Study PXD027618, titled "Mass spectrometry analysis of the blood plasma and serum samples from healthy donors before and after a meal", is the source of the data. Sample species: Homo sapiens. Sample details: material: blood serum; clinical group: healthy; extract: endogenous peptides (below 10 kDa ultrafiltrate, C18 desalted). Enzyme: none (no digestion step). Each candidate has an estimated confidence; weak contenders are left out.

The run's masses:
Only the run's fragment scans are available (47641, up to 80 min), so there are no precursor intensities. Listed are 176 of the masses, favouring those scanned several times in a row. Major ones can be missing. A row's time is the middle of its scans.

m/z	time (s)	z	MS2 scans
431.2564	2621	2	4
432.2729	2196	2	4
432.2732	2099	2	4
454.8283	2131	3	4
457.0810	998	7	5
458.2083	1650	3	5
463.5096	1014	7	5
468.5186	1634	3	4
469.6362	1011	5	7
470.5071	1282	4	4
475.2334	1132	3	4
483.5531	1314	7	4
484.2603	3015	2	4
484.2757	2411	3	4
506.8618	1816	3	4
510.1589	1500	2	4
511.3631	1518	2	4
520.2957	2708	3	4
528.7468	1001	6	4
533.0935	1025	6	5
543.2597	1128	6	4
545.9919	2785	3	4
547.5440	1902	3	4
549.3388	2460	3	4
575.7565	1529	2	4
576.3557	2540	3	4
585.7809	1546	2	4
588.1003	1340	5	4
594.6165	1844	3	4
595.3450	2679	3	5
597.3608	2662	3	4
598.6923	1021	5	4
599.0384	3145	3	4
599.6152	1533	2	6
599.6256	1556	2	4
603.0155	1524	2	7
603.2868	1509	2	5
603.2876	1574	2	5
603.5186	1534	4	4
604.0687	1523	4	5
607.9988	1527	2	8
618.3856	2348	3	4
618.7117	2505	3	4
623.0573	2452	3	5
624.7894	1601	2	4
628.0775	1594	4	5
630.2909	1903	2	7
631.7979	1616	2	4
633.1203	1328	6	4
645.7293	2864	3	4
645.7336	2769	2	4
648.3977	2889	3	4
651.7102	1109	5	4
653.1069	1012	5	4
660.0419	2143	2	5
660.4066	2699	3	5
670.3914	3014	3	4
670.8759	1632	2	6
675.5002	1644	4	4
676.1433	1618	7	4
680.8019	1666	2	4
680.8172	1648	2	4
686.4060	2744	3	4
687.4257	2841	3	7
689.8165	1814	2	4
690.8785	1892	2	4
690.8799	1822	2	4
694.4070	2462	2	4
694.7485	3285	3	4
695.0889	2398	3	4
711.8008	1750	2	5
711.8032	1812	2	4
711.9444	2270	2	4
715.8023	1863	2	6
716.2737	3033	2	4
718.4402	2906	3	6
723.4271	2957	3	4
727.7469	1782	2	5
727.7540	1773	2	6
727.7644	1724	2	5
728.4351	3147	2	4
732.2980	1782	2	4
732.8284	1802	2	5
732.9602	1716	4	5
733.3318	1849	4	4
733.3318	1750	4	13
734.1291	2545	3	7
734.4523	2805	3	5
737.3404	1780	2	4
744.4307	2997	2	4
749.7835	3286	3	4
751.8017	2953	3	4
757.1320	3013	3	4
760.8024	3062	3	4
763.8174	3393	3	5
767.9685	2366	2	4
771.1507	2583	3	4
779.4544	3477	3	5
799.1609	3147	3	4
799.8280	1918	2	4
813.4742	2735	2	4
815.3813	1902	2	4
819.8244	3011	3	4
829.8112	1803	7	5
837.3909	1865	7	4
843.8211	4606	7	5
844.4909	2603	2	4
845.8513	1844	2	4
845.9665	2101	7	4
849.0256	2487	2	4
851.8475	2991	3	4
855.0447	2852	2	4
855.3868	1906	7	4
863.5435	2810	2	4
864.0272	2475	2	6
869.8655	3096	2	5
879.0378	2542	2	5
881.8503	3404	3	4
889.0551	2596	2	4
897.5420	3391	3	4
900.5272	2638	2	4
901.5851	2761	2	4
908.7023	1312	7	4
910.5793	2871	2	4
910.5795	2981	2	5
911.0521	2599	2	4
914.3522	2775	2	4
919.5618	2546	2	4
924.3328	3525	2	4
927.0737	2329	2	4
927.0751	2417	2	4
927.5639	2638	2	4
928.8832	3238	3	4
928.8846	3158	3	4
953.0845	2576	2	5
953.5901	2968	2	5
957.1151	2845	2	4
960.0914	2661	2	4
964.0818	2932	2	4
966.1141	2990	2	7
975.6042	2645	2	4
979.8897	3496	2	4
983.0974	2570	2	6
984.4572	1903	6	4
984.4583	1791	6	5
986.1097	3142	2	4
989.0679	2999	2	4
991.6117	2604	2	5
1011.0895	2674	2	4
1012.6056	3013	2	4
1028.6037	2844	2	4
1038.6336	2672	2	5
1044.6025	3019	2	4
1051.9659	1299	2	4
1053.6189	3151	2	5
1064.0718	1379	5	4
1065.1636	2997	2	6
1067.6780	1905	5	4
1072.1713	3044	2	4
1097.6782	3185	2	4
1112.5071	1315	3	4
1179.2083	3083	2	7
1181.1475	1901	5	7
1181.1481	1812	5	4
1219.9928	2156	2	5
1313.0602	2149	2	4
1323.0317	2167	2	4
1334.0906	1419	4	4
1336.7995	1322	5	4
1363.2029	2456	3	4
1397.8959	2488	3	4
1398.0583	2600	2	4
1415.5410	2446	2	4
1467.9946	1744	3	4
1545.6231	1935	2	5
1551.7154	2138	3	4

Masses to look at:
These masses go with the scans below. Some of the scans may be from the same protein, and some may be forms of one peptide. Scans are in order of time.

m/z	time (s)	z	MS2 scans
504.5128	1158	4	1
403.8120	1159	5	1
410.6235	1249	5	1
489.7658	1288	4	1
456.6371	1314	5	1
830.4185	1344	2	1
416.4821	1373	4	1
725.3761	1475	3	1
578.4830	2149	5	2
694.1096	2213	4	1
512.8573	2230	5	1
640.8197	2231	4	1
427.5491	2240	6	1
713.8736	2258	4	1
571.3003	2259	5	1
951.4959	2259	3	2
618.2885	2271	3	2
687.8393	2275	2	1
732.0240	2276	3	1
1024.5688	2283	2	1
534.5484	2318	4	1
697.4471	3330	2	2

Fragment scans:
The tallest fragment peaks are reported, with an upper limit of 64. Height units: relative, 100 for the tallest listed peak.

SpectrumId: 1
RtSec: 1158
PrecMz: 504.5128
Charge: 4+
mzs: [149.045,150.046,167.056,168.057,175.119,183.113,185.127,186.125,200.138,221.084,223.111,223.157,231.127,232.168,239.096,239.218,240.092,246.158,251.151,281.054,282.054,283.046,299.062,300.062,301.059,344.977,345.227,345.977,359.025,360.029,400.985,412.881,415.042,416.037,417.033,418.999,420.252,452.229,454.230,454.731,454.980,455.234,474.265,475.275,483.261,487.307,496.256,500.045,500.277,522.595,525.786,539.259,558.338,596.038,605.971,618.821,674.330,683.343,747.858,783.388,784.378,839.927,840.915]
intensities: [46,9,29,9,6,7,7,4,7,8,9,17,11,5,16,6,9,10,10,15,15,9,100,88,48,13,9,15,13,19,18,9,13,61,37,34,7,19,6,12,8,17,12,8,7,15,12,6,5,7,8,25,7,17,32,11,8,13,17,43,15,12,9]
Interpreted peaks: 175.12 y1 | 246.16 y2 | 345.23 y3 | 474.27 y4 | 525.79 y8^2 | 618.82 y10^2 | 412.88 y10^3 | 683.34 y11^2 | 747.86 y12^2 | 783.39 y13^2 | 522.60 y13^3 | 839.93 y14^2 | 605.97 y15^3 | 454.73 y15^4 | 200.14 b2 | 674.33 y11-18^2 | 183.11 b2-17 | 454.98 y15^4 isotope | 455.23 y15^4 2nd isotope
Peptide: AKHIAEEADRKYEEVAR, probability 99%
From: Tropomyosin alpha-4 chain (TPM4, P67936) (or a close relative)

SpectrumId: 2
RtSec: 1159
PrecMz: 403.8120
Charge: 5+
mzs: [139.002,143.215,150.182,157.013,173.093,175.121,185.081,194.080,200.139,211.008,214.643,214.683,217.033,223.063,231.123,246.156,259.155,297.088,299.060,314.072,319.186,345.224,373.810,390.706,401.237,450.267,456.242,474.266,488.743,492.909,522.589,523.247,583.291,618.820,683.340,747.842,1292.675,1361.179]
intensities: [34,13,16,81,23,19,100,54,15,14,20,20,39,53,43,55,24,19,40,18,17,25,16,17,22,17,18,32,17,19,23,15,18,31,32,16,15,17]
The same neutral mass as scan 1, in a different charge state and at about the same time. Recurring here: that scan's b2, y1, y2, y3, y4, y10^2, y11^2 and y13^3.
Interpreted peaks: 175.12 y1 | 246.16 y2 | 345.22 y3 | 474.27 y4 | 618.82 y10^2 | 683.34 y11^2 | 522.59 y13^3 | 200.14 b2 | 319.19 b3-18
Peptide: AKHIAEEADRKYEEVAR, probability 99%
From: Tropomyosin alpha-4 chain (TPM4, P67936) (or a close relative)

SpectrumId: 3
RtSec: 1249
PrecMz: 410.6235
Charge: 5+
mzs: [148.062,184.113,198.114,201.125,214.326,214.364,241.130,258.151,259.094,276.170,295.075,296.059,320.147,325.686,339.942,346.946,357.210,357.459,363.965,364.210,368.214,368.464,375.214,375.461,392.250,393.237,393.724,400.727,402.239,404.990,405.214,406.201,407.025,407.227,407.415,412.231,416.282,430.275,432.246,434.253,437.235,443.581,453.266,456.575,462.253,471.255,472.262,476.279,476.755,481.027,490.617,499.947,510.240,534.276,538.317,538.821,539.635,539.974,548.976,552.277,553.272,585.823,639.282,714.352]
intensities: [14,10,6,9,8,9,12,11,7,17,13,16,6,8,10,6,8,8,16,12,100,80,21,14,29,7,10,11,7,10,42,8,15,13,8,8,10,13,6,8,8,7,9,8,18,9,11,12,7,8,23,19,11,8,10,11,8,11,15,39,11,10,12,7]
Interpreted peaks: 148.06 y1 | 198.11 b3^2 | 510.24 b4 | 639.28 b5 | 320.15 b5^2 | 462.25 b11^3 | 499.95 b12^3 | 548.98 b13^3 | 259.09 y2-18 | 241.13 b2-17 | 407.03 prec-18^5 | 407.23 prec-18^5 isotope
Peptide: TRHDEIRKKYGLFKEE, probability 90%
From: Pituitary tumor-transforming gene 1 protein-interacting protein (PTTG1IP, P53801)

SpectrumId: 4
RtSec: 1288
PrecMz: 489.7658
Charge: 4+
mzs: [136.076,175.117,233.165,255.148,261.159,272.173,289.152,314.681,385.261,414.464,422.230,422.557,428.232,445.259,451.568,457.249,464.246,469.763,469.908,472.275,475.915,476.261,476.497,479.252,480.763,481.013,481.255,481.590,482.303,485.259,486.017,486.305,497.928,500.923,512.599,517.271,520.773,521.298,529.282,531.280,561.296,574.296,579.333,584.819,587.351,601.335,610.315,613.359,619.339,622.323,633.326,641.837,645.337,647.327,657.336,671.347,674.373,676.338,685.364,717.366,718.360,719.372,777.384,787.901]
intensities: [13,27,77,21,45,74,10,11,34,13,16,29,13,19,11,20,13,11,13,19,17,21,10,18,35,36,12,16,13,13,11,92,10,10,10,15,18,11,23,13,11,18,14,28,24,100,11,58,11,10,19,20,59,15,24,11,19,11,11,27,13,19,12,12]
Interpreted peaks: 175.12 y1 | 272.17 y2 | 385.26 y3 | 486.31 y4 | 587.35 y5 | 674.37 y6 | 314.68 b5^2 | 520.77 b8^2 | 584.82 b9^2 | 641.84 b10^2 | 428.23 b10^3 | 685.36 b11^2 | 255.15 y2-17 | 633.33 b10-17^2 | 676.34 b11-18^2 | 777.38 b13-18^2 | 485.26 prec-18^4
Peptide: ESVRRPWEKNSTTLPR, probability 99%
From: Vasodilator-stimulated phosphoprotein (VASP, P50552)

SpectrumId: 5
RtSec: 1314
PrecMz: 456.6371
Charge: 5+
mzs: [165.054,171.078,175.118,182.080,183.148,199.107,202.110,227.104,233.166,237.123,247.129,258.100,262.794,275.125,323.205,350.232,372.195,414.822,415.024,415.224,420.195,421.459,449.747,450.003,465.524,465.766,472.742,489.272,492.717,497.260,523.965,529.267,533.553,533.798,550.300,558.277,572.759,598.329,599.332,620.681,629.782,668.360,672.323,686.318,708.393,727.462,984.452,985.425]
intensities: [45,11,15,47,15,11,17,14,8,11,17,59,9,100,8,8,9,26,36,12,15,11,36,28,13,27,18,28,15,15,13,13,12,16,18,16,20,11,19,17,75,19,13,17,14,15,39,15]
Interpreted peaks: 182.08 y1 | 489.27 y4 | 275.13 b2 | 572.76 b10^2 | 629.78 b11^2 | 420.20 b11^3 | 686.32 b12^2 | 247.13 a2
Peptide: HHPETSRPDSNIYKKPPIY, probability 90%
From: Dematin (DMTN, Q08495)

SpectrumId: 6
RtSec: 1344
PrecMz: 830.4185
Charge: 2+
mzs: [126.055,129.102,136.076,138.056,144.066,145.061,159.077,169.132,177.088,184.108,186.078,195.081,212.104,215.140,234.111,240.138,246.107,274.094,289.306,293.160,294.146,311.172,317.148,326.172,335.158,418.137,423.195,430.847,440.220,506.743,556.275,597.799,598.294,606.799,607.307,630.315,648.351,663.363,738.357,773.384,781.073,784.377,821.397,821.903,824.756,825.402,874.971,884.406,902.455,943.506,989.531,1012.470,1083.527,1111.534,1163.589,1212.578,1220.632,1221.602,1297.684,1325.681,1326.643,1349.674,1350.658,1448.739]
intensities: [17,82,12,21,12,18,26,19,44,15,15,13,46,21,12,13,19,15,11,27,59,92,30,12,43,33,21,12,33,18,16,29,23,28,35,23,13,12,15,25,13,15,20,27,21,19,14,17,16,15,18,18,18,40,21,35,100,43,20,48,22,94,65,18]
Interpreted peaks: 177.09 y2 | 234.11 y3 | 335.16 y4 | 648.35 y7 | 989.53 y10 | 1163.59 y12 | 1220.63 y13 | 1349.67 y14 | 1448.74 y15 | 773.38 y16^2 | 212.10 b2 | 311.17 b3 | 440.22 b4 | 884.41 b9 | 1012.47 b10 | 506.74 b10^2 | 1111.53 b11 | 556.28 b11^2 | 1212.58 b12 | 606.80 b12^2 | 1325.68 b13 | 159.08 y2-18 | 317.15 y4-18 | 293.16 b3-18 | 294.15 b3-17 | 423.20 b4-17 | 597.80 b12-18^2 | 598.29 b12-17^2 | 184.11 a2 | 1297.68 a13 | 821.90 prec-17^2 | 145.06 int(GS) | 215.14 int(TI) | 246.11 int(TGS) | 326.17 int(PVE)
Peptide: NPVEGSSGRQVTITGSA, probability 99%
From: Poly(rC)-binding protein 1 (PCBP1, Q15365)

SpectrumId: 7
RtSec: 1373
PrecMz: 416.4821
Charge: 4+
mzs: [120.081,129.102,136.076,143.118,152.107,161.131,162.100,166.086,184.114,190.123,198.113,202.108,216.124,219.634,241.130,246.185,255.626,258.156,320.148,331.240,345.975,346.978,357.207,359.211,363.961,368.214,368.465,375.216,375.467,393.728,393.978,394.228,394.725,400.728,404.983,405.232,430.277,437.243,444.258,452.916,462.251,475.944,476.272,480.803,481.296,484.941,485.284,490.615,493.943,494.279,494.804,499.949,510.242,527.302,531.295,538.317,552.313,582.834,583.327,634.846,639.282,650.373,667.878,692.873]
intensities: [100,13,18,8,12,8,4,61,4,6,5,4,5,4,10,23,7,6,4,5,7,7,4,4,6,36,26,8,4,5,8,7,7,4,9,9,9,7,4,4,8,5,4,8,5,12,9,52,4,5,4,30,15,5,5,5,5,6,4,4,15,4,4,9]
Relative to scan 3, the neutral mass is about 386.18 Da lighter. Recurring here: scan 3's b3^2, b4, b5, b5^2, b11^3 and b12^3.
Interpreted peaks: 166.09 y1 | 634.85 y10^2 | 258.16 b2 | 198.11 b3^2 | 510.24 b4 | 255.63 b4^2 | 639.28 b5 | 320.15 b5^2 | 582.83 b9^2 | 692.87 b11^2 | 462.25 b11^3 | 499.95 b12^3 | 241.13 b2-17 | 120.08 F immonium | 136.08 Y immonium
Peptide: TRHDEIRKKYGLF, probability 99%
From: Pituitary tumor-transforming gene 1 protein-interacting protein (PTTG1IP, P53801)

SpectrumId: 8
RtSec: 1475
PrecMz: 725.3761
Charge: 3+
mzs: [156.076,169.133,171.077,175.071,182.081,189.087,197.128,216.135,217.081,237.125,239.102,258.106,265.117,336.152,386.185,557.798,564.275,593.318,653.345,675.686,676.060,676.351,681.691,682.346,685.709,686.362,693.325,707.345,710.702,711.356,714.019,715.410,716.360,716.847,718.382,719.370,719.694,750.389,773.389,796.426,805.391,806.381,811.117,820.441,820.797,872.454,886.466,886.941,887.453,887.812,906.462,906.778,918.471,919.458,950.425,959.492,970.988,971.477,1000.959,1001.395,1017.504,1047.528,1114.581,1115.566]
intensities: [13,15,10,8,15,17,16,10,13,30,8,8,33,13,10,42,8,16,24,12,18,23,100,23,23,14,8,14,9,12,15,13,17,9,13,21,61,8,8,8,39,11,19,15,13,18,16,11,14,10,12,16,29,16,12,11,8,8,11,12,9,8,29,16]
Interpreted peaks: 718.38 y6 | 919.46 y8 | 653.35 y16^3 | 217.08 b2 | 564.28 b9^2 | 886.47 b15^2 | 386.19 y3-17 | 970.99 y16-17^2 | 676.35 b11-18^2 | 189.09 a2 | 719.37 prec-18^3 | 719.69 prec-17^3
Peptide: SESVRRPWEKNSTTLPRM, probability 90%
From: Vasodilator-stimulated phosphoprotein (VASP, P50552)

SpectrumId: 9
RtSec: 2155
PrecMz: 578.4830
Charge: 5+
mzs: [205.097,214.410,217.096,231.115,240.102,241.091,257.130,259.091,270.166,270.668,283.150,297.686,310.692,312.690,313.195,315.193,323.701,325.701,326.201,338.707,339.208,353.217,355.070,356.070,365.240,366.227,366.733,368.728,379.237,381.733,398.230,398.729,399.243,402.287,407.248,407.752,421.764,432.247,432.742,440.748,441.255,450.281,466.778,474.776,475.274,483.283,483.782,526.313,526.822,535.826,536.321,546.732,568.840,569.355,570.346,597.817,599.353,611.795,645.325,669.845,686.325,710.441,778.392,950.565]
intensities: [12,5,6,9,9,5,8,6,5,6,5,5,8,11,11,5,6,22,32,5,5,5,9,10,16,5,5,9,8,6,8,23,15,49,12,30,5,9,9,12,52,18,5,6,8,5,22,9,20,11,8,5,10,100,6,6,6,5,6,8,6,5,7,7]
Interpreted peaks: 778.39 y13^2 | 546.73 b9^2 | 259.09 y2-18
Peptide: AMKDEEKMEIQEMQLKEAKHIAEE, probability 60%
From: Tropomyosin alpha-4 chain (TPM4, P67936), if the peptide is right

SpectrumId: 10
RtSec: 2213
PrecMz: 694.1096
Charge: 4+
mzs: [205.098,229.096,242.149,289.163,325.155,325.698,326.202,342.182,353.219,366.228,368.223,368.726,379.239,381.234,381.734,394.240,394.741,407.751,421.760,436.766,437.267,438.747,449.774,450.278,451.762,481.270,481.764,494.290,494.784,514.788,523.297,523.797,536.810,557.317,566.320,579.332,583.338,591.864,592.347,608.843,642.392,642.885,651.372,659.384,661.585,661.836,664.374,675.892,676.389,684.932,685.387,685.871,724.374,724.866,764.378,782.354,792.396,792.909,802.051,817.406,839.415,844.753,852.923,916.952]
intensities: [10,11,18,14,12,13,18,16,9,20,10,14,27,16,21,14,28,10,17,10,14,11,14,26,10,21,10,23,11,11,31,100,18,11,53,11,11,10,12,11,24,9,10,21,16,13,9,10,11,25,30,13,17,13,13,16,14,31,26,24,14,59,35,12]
Interpreted peaks: 289.16 y2 | 724.37 y12^2 | 817.41 y14^2 | 852.92 y15^2 | 916.95 y16^2 | 764.38 y20^3 | 802.05 y21^3 | 844.75 y22^3 | 242.15 b2 | 353.22 b3-17
Peptide: LQKLEEAEKAADESERGMKVIENR, probability 90%
From: Tropomyosin alpha-4 chain (TPM4, P67936) (or a close relative)

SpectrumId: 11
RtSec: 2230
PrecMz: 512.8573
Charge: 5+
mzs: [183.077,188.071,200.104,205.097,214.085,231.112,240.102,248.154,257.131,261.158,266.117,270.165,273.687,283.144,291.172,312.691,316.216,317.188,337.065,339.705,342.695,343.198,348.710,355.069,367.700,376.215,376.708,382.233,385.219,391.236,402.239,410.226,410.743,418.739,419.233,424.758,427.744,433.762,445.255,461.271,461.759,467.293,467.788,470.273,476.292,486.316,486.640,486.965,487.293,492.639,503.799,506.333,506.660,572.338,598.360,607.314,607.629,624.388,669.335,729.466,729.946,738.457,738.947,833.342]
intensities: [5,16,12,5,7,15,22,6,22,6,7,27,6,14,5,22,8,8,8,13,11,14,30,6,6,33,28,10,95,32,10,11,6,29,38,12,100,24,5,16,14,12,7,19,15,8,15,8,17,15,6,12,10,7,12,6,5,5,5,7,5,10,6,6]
Interpreted peaks: 385.22 y3 | 833.34 y7 | 607.31 y16^3 | 669.34 y18^3 | 200.10 b2 | 183.08 b2-17
Peptide: AQINQGESITHALKHVSDDMKTH, probability 60%
From: Adenylyl cyclase-associated protein 1 (CAP1, Q01518), if the peptide is right

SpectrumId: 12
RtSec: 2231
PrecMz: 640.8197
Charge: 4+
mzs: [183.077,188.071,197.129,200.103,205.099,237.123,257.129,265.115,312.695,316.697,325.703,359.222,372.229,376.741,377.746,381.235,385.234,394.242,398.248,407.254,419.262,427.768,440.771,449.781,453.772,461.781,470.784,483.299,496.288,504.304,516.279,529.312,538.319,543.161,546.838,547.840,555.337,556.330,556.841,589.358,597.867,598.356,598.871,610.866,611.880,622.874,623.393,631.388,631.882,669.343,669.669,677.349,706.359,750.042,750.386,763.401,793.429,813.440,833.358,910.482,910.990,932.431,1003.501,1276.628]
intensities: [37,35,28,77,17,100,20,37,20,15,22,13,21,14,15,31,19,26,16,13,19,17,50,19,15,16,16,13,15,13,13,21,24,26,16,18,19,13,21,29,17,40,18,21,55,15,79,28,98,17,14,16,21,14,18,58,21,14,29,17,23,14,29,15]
Interpreted peaks: 257.13 y2 | 833.36 y7 | 932.43 y8 | 910.48 y16^2 | 1003.50 y18^2 | 669.34 y18^3 | 750.04 y20^3 | 200.10 b2 | 183.08 b2-17 | 910.99 y16^2 isotope
Peptide: AQINQGESITHALKHVSDDMKTH, probability 90%
From: Adenylyl cyclase-associated protein 1 (CAP1, Q01518)

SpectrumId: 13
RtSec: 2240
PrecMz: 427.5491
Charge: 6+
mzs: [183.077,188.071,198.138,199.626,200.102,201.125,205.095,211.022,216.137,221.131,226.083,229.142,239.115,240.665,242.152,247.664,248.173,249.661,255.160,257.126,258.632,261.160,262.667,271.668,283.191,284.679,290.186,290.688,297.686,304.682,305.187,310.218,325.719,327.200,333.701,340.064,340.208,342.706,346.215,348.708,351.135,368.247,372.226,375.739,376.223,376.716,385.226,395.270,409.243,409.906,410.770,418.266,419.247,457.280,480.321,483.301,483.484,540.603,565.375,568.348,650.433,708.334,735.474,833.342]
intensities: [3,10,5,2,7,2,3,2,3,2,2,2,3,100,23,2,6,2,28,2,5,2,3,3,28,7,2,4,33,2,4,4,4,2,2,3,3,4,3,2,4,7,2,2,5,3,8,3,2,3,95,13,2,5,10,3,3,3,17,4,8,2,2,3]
Same neutral mass as scan 12, in a different charge state and at about the same time. Recurring here: that scan's b2, y2 and y7.
Interpreted peaks: 257.13 y2 | 385.23 y3 | 258.63 y4^2 | 833.34 y7 | 540.60 y14^3 | 200.10 b2 | 239.12 y2-18 | 183.08 b2-17
Peptide: AQINQGESITHALKHVSDDMKTH, probability 90%
From: Adenylyl cyclase-associated protein 1 (CAP1, Q01518)

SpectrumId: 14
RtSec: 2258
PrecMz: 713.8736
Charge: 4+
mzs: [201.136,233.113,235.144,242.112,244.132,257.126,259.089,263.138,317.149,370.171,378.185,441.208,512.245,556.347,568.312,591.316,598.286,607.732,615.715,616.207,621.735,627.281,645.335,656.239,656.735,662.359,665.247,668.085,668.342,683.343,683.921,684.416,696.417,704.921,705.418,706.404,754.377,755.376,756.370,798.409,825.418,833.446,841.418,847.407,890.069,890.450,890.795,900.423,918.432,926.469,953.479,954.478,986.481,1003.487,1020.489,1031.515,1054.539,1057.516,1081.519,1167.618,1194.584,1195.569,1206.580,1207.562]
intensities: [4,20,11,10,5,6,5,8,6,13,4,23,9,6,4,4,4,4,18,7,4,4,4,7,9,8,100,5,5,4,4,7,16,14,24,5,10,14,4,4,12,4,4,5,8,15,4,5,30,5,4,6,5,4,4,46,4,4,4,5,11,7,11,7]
Interpreted peaks: 598.29 y5 | 926.47 y8 | 1054.54 y9 | 1167.62 y10 | 833.45 y14^2 | 847.41 y21^3 | 259.09 y2-18
Peptide: ALKDEEKMELQEIQLKEAKHIAEE, probability 90%
From: Tropomyosin alpha-3 chain (TPM3, P06753)

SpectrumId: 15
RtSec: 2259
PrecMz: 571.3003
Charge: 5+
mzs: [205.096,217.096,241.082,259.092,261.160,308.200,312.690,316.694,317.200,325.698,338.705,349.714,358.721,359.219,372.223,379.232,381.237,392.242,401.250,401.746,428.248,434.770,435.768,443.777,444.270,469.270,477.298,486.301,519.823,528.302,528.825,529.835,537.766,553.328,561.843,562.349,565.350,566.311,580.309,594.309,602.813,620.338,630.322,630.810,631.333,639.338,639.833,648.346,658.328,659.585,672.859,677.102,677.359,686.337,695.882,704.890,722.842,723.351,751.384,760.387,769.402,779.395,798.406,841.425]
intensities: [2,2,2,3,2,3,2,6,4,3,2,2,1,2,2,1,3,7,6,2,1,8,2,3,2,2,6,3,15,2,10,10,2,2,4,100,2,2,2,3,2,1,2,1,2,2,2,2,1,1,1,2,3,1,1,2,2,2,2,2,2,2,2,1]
Interpreted peaks: 648.35 y11^2 | 704.89 y12^2 | 769.40 y13^2 | 428.25 b4 | 686.34 b6 | 537.77 b9^2 | 594.31 b10^2 | 658.33 b11^2 | 722.84 b12^2 | 779.40 b13^2 | 259.09 y2-18 | 639.34 y11-18^2 | 639.83 y11-17^2 | 695.88 y12-18^2
Peptide: ALKDEEKMELQEIQLKEAKHIAEE, probability 90%
From: Tropomyosin alpha-3 chain (TPM3, P06753)

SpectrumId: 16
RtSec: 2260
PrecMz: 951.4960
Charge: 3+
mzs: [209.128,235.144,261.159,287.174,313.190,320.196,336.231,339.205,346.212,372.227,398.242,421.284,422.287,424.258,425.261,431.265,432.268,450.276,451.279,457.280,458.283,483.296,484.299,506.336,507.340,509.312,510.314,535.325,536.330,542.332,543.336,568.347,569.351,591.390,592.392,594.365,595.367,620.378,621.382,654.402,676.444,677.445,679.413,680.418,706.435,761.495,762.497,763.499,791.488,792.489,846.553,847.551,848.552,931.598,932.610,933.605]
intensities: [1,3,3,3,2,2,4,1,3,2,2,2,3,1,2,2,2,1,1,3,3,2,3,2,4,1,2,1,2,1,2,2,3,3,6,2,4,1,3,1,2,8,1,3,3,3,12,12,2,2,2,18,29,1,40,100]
Interpreted peaks: none
Peptide: ALKDEEKMELQEIQLKEAKHIAEE, probability 60%
From: Tropomyosin alpha-3 chain (TPM3, P06753), if the peptide is right

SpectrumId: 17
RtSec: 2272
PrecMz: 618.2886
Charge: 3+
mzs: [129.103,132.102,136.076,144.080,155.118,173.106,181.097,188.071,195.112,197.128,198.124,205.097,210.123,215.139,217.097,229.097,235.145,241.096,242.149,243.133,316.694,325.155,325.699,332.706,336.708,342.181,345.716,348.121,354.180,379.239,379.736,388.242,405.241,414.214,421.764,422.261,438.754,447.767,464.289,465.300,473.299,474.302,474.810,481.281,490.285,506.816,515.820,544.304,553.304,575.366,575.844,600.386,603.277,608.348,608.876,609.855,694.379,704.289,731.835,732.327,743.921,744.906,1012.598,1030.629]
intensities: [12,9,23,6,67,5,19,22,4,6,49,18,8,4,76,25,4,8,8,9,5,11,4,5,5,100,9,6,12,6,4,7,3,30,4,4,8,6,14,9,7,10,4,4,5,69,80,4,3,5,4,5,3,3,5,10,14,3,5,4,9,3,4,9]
Interpreted peaks: 132.10 y1 | 704.29 b6 | 603.28 b10^2 | 731.84 b12^2 | 242.15 y2-18 | 243.13 y2-17
Peptide: AMKDEEKMEIQEMQL, probability 65%; or AMKDEEKMELQEMQL, probability 25%
I/L variants: identical fragment masses.
From: Tropomyosin alpha-4 chain (TPM4, P67936) (or a close relative)

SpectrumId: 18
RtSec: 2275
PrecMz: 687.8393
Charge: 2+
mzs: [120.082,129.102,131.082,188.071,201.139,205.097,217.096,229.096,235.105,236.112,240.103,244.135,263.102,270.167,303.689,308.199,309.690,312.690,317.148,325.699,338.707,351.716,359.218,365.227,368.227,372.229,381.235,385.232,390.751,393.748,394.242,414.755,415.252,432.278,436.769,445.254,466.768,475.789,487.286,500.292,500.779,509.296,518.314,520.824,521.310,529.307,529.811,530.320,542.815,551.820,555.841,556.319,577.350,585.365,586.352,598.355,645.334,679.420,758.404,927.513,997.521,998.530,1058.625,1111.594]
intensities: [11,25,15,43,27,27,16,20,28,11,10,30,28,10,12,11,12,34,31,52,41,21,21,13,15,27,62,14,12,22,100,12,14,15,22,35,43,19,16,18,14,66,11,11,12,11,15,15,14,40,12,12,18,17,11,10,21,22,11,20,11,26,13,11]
Interpreted peaks: none
Peptide: no confident match

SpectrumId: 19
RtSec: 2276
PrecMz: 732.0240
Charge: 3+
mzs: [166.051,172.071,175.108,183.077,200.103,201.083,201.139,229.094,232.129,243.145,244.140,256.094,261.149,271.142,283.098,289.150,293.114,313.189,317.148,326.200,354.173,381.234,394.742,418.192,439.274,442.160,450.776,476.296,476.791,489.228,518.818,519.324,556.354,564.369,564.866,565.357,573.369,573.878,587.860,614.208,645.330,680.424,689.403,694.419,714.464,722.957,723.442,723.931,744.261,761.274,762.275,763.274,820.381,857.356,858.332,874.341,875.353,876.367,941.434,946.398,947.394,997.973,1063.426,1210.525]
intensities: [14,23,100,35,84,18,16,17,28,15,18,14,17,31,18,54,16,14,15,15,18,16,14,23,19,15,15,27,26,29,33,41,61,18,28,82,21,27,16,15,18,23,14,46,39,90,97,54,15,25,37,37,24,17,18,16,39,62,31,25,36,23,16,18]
Interpreted peaks: 820.38 y15^2 | 941.43 y17^2 | 997.97 y18^2 | 200.10 b2 | 313.19 b3 | 183.08 b2-17
Peptide: AQINQGESITHALKHVSDDM, probability 60%
From: Adenylyl cyclase-associated protein 1 (CAP1, Q01518), if the peptide is right

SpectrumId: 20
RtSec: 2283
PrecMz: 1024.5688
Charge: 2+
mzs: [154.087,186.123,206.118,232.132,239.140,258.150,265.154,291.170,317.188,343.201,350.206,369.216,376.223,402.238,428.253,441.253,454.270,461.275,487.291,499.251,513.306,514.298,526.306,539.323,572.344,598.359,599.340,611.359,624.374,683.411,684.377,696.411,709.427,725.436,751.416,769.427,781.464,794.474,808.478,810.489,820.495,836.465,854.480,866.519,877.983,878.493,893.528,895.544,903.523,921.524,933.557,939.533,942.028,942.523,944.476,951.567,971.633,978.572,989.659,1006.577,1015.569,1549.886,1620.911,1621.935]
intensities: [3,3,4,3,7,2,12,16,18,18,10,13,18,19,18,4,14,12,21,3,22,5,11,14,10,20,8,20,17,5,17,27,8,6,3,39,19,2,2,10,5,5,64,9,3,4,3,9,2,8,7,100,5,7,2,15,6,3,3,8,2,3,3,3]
Interpreted peaks: 1549.89 y15 | 1620.91 y16 | 903.52 y18^2 | 499.25 b5 | 877.98 b18^2 | 942.03 b19^2 | 1015.57 prec-18^2 | 942.52 b19^2 isotope
Peptide: [Acetyl]-AEGKAGGAAGLFAKQVQKKF, probability 90%
From: Bridging integrator 2 (BIN2, Q9UBW5)

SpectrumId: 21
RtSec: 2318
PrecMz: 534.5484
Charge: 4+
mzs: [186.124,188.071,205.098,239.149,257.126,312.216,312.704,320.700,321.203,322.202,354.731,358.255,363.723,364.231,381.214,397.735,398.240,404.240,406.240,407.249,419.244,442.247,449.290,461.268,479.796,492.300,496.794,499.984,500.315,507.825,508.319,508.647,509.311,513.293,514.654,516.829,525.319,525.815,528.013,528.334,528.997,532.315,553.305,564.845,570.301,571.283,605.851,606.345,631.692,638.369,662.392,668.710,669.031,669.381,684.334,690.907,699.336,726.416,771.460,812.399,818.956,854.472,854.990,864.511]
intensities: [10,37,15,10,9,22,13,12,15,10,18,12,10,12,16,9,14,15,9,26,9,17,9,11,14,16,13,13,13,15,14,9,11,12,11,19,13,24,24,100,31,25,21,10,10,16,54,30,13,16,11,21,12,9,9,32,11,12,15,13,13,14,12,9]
Interpreted peaks: 381.21 y3 | 509.31 y4 | 864.51 y7 | 496.79 y8^2 | 532.32 y9^2 | 605.85 y10^2 | 404.24 y10^3 | 662.39 y11^2 | 690.91 y12^2 | 726.42 y13^2 | 818.96 y16^2 | 854.47 y17^2 | 631.69 y19^3 | 684.33 b8 | 812.40 b10 | 257.13 int(AGGA)
Peptide: [Acetyl]-AEGKAGGAAGLFAKQVQKKFS, probability 98%
From: Bridging integrator 2 (BIN2, Q9UBW5)

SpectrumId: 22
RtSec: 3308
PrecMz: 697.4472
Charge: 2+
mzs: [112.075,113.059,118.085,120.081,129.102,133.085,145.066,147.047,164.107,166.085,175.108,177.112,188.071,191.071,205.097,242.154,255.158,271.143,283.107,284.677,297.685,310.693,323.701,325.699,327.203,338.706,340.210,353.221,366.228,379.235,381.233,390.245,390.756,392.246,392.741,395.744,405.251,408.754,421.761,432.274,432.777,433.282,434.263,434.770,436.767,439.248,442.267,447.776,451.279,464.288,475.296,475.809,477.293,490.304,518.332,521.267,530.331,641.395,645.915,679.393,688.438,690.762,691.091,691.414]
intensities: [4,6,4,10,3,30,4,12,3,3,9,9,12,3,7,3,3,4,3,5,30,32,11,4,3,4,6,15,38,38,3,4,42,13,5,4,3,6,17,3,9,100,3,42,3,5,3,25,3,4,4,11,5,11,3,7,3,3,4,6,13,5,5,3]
Interpreted peaks: none
Peptide: unassigned

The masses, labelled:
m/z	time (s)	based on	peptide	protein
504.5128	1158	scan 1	AKHIAEEADRKYEEVAR	TPM4 (or a close relative)
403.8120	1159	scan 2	AKHIAEEADRKYEEVAR	TPM4 (or a close relative)
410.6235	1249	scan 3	TRHDEIRKKYGLFKEE	PTTG1IP
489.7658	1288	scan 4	ESVRRPWEKNSTTLPR	VASP
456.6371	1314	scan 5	HHPETSRPDSNIYKKPPIY	DMTN
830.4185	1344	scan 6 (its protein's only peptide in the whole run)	NPVEGSSGRQVTITGSA	PCBP1 (rests on one peptide)
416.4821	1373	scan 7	TRHDEIRKKYGLF	PTTG1IP
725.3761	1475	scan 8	SESVRRPWEKNSTTLPRM	VASP
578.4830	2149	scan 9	AMKDEEKMEIQEMQLKEAKHIAEE (uncertain)	TPM4, if the peptide is right
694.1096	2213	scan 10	LQKLEEAEKAADESERGMKVIENR	TPM4 (or a close relative)
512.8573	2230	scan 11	AQINQGESITHALKHVSDDMKTH (uncertain)	CAP1, if the peptide is right
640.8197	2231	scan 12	AQINQGESITHALKHVSDDMKTH	CAP1
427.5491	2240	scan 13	AQINQGESITHALKHVSDDMKTH	CAP1
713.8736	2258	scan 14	ALKDEEKMELQEIQLKEAKHIAEE	TPM3
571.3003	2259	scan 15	ALKDEEKMELQEIQLKEAKHIAEE	TPM3
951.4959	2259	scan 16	ALKDEEKMELQEIQLKEAKHIAEE (uncertain)	TPM3, if the peptide is right
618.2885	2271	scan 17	AMKDEEKMEIQEMQL (I or L uncertain)	TPM4 (or a close relative)
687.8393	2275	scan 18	unknown	-
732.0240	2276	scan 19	AQINQGESITHALKHVSDDM (uncertain)	CAP1, if the peptide is right
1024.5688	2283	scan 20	[Acetyl]-AEGKAGGAAGLFAKQVQKKF	BIN2
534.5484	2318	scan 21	[Acetyl]-AEGKAGGAAGLFAKQVQKKFS	BIN2
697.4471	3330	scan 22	unknown	-

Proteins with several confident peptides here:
- Scans 1, 2, 10 and 17: 3 peptides of Tropomyosin alpha-4 chain (TPM4, P67936). These scans cover residues 74-112 and 115-131 of its 248 residues. Each could also come from a close relative. Scan 9 may belong here too.
- Scans 3 and 7: 2 peptides of Pituitary tumor-transforming gene 1 protein-interacting protein (PTTG1IP, P53801). These scans cover residues 156-171 of its 180 residues.
- Scans 4 and 8: 2 peptides of Vasodilator-stimulated phosphoprotein (VASP, P50552). These scans cover residues 303-320 of its 380 residues.
- Scans 20 and 21: 2 peptides of Bridging integrator 2 (BIN2, Q9UBW5). These scans cover residues 2-22 of its 565 residues.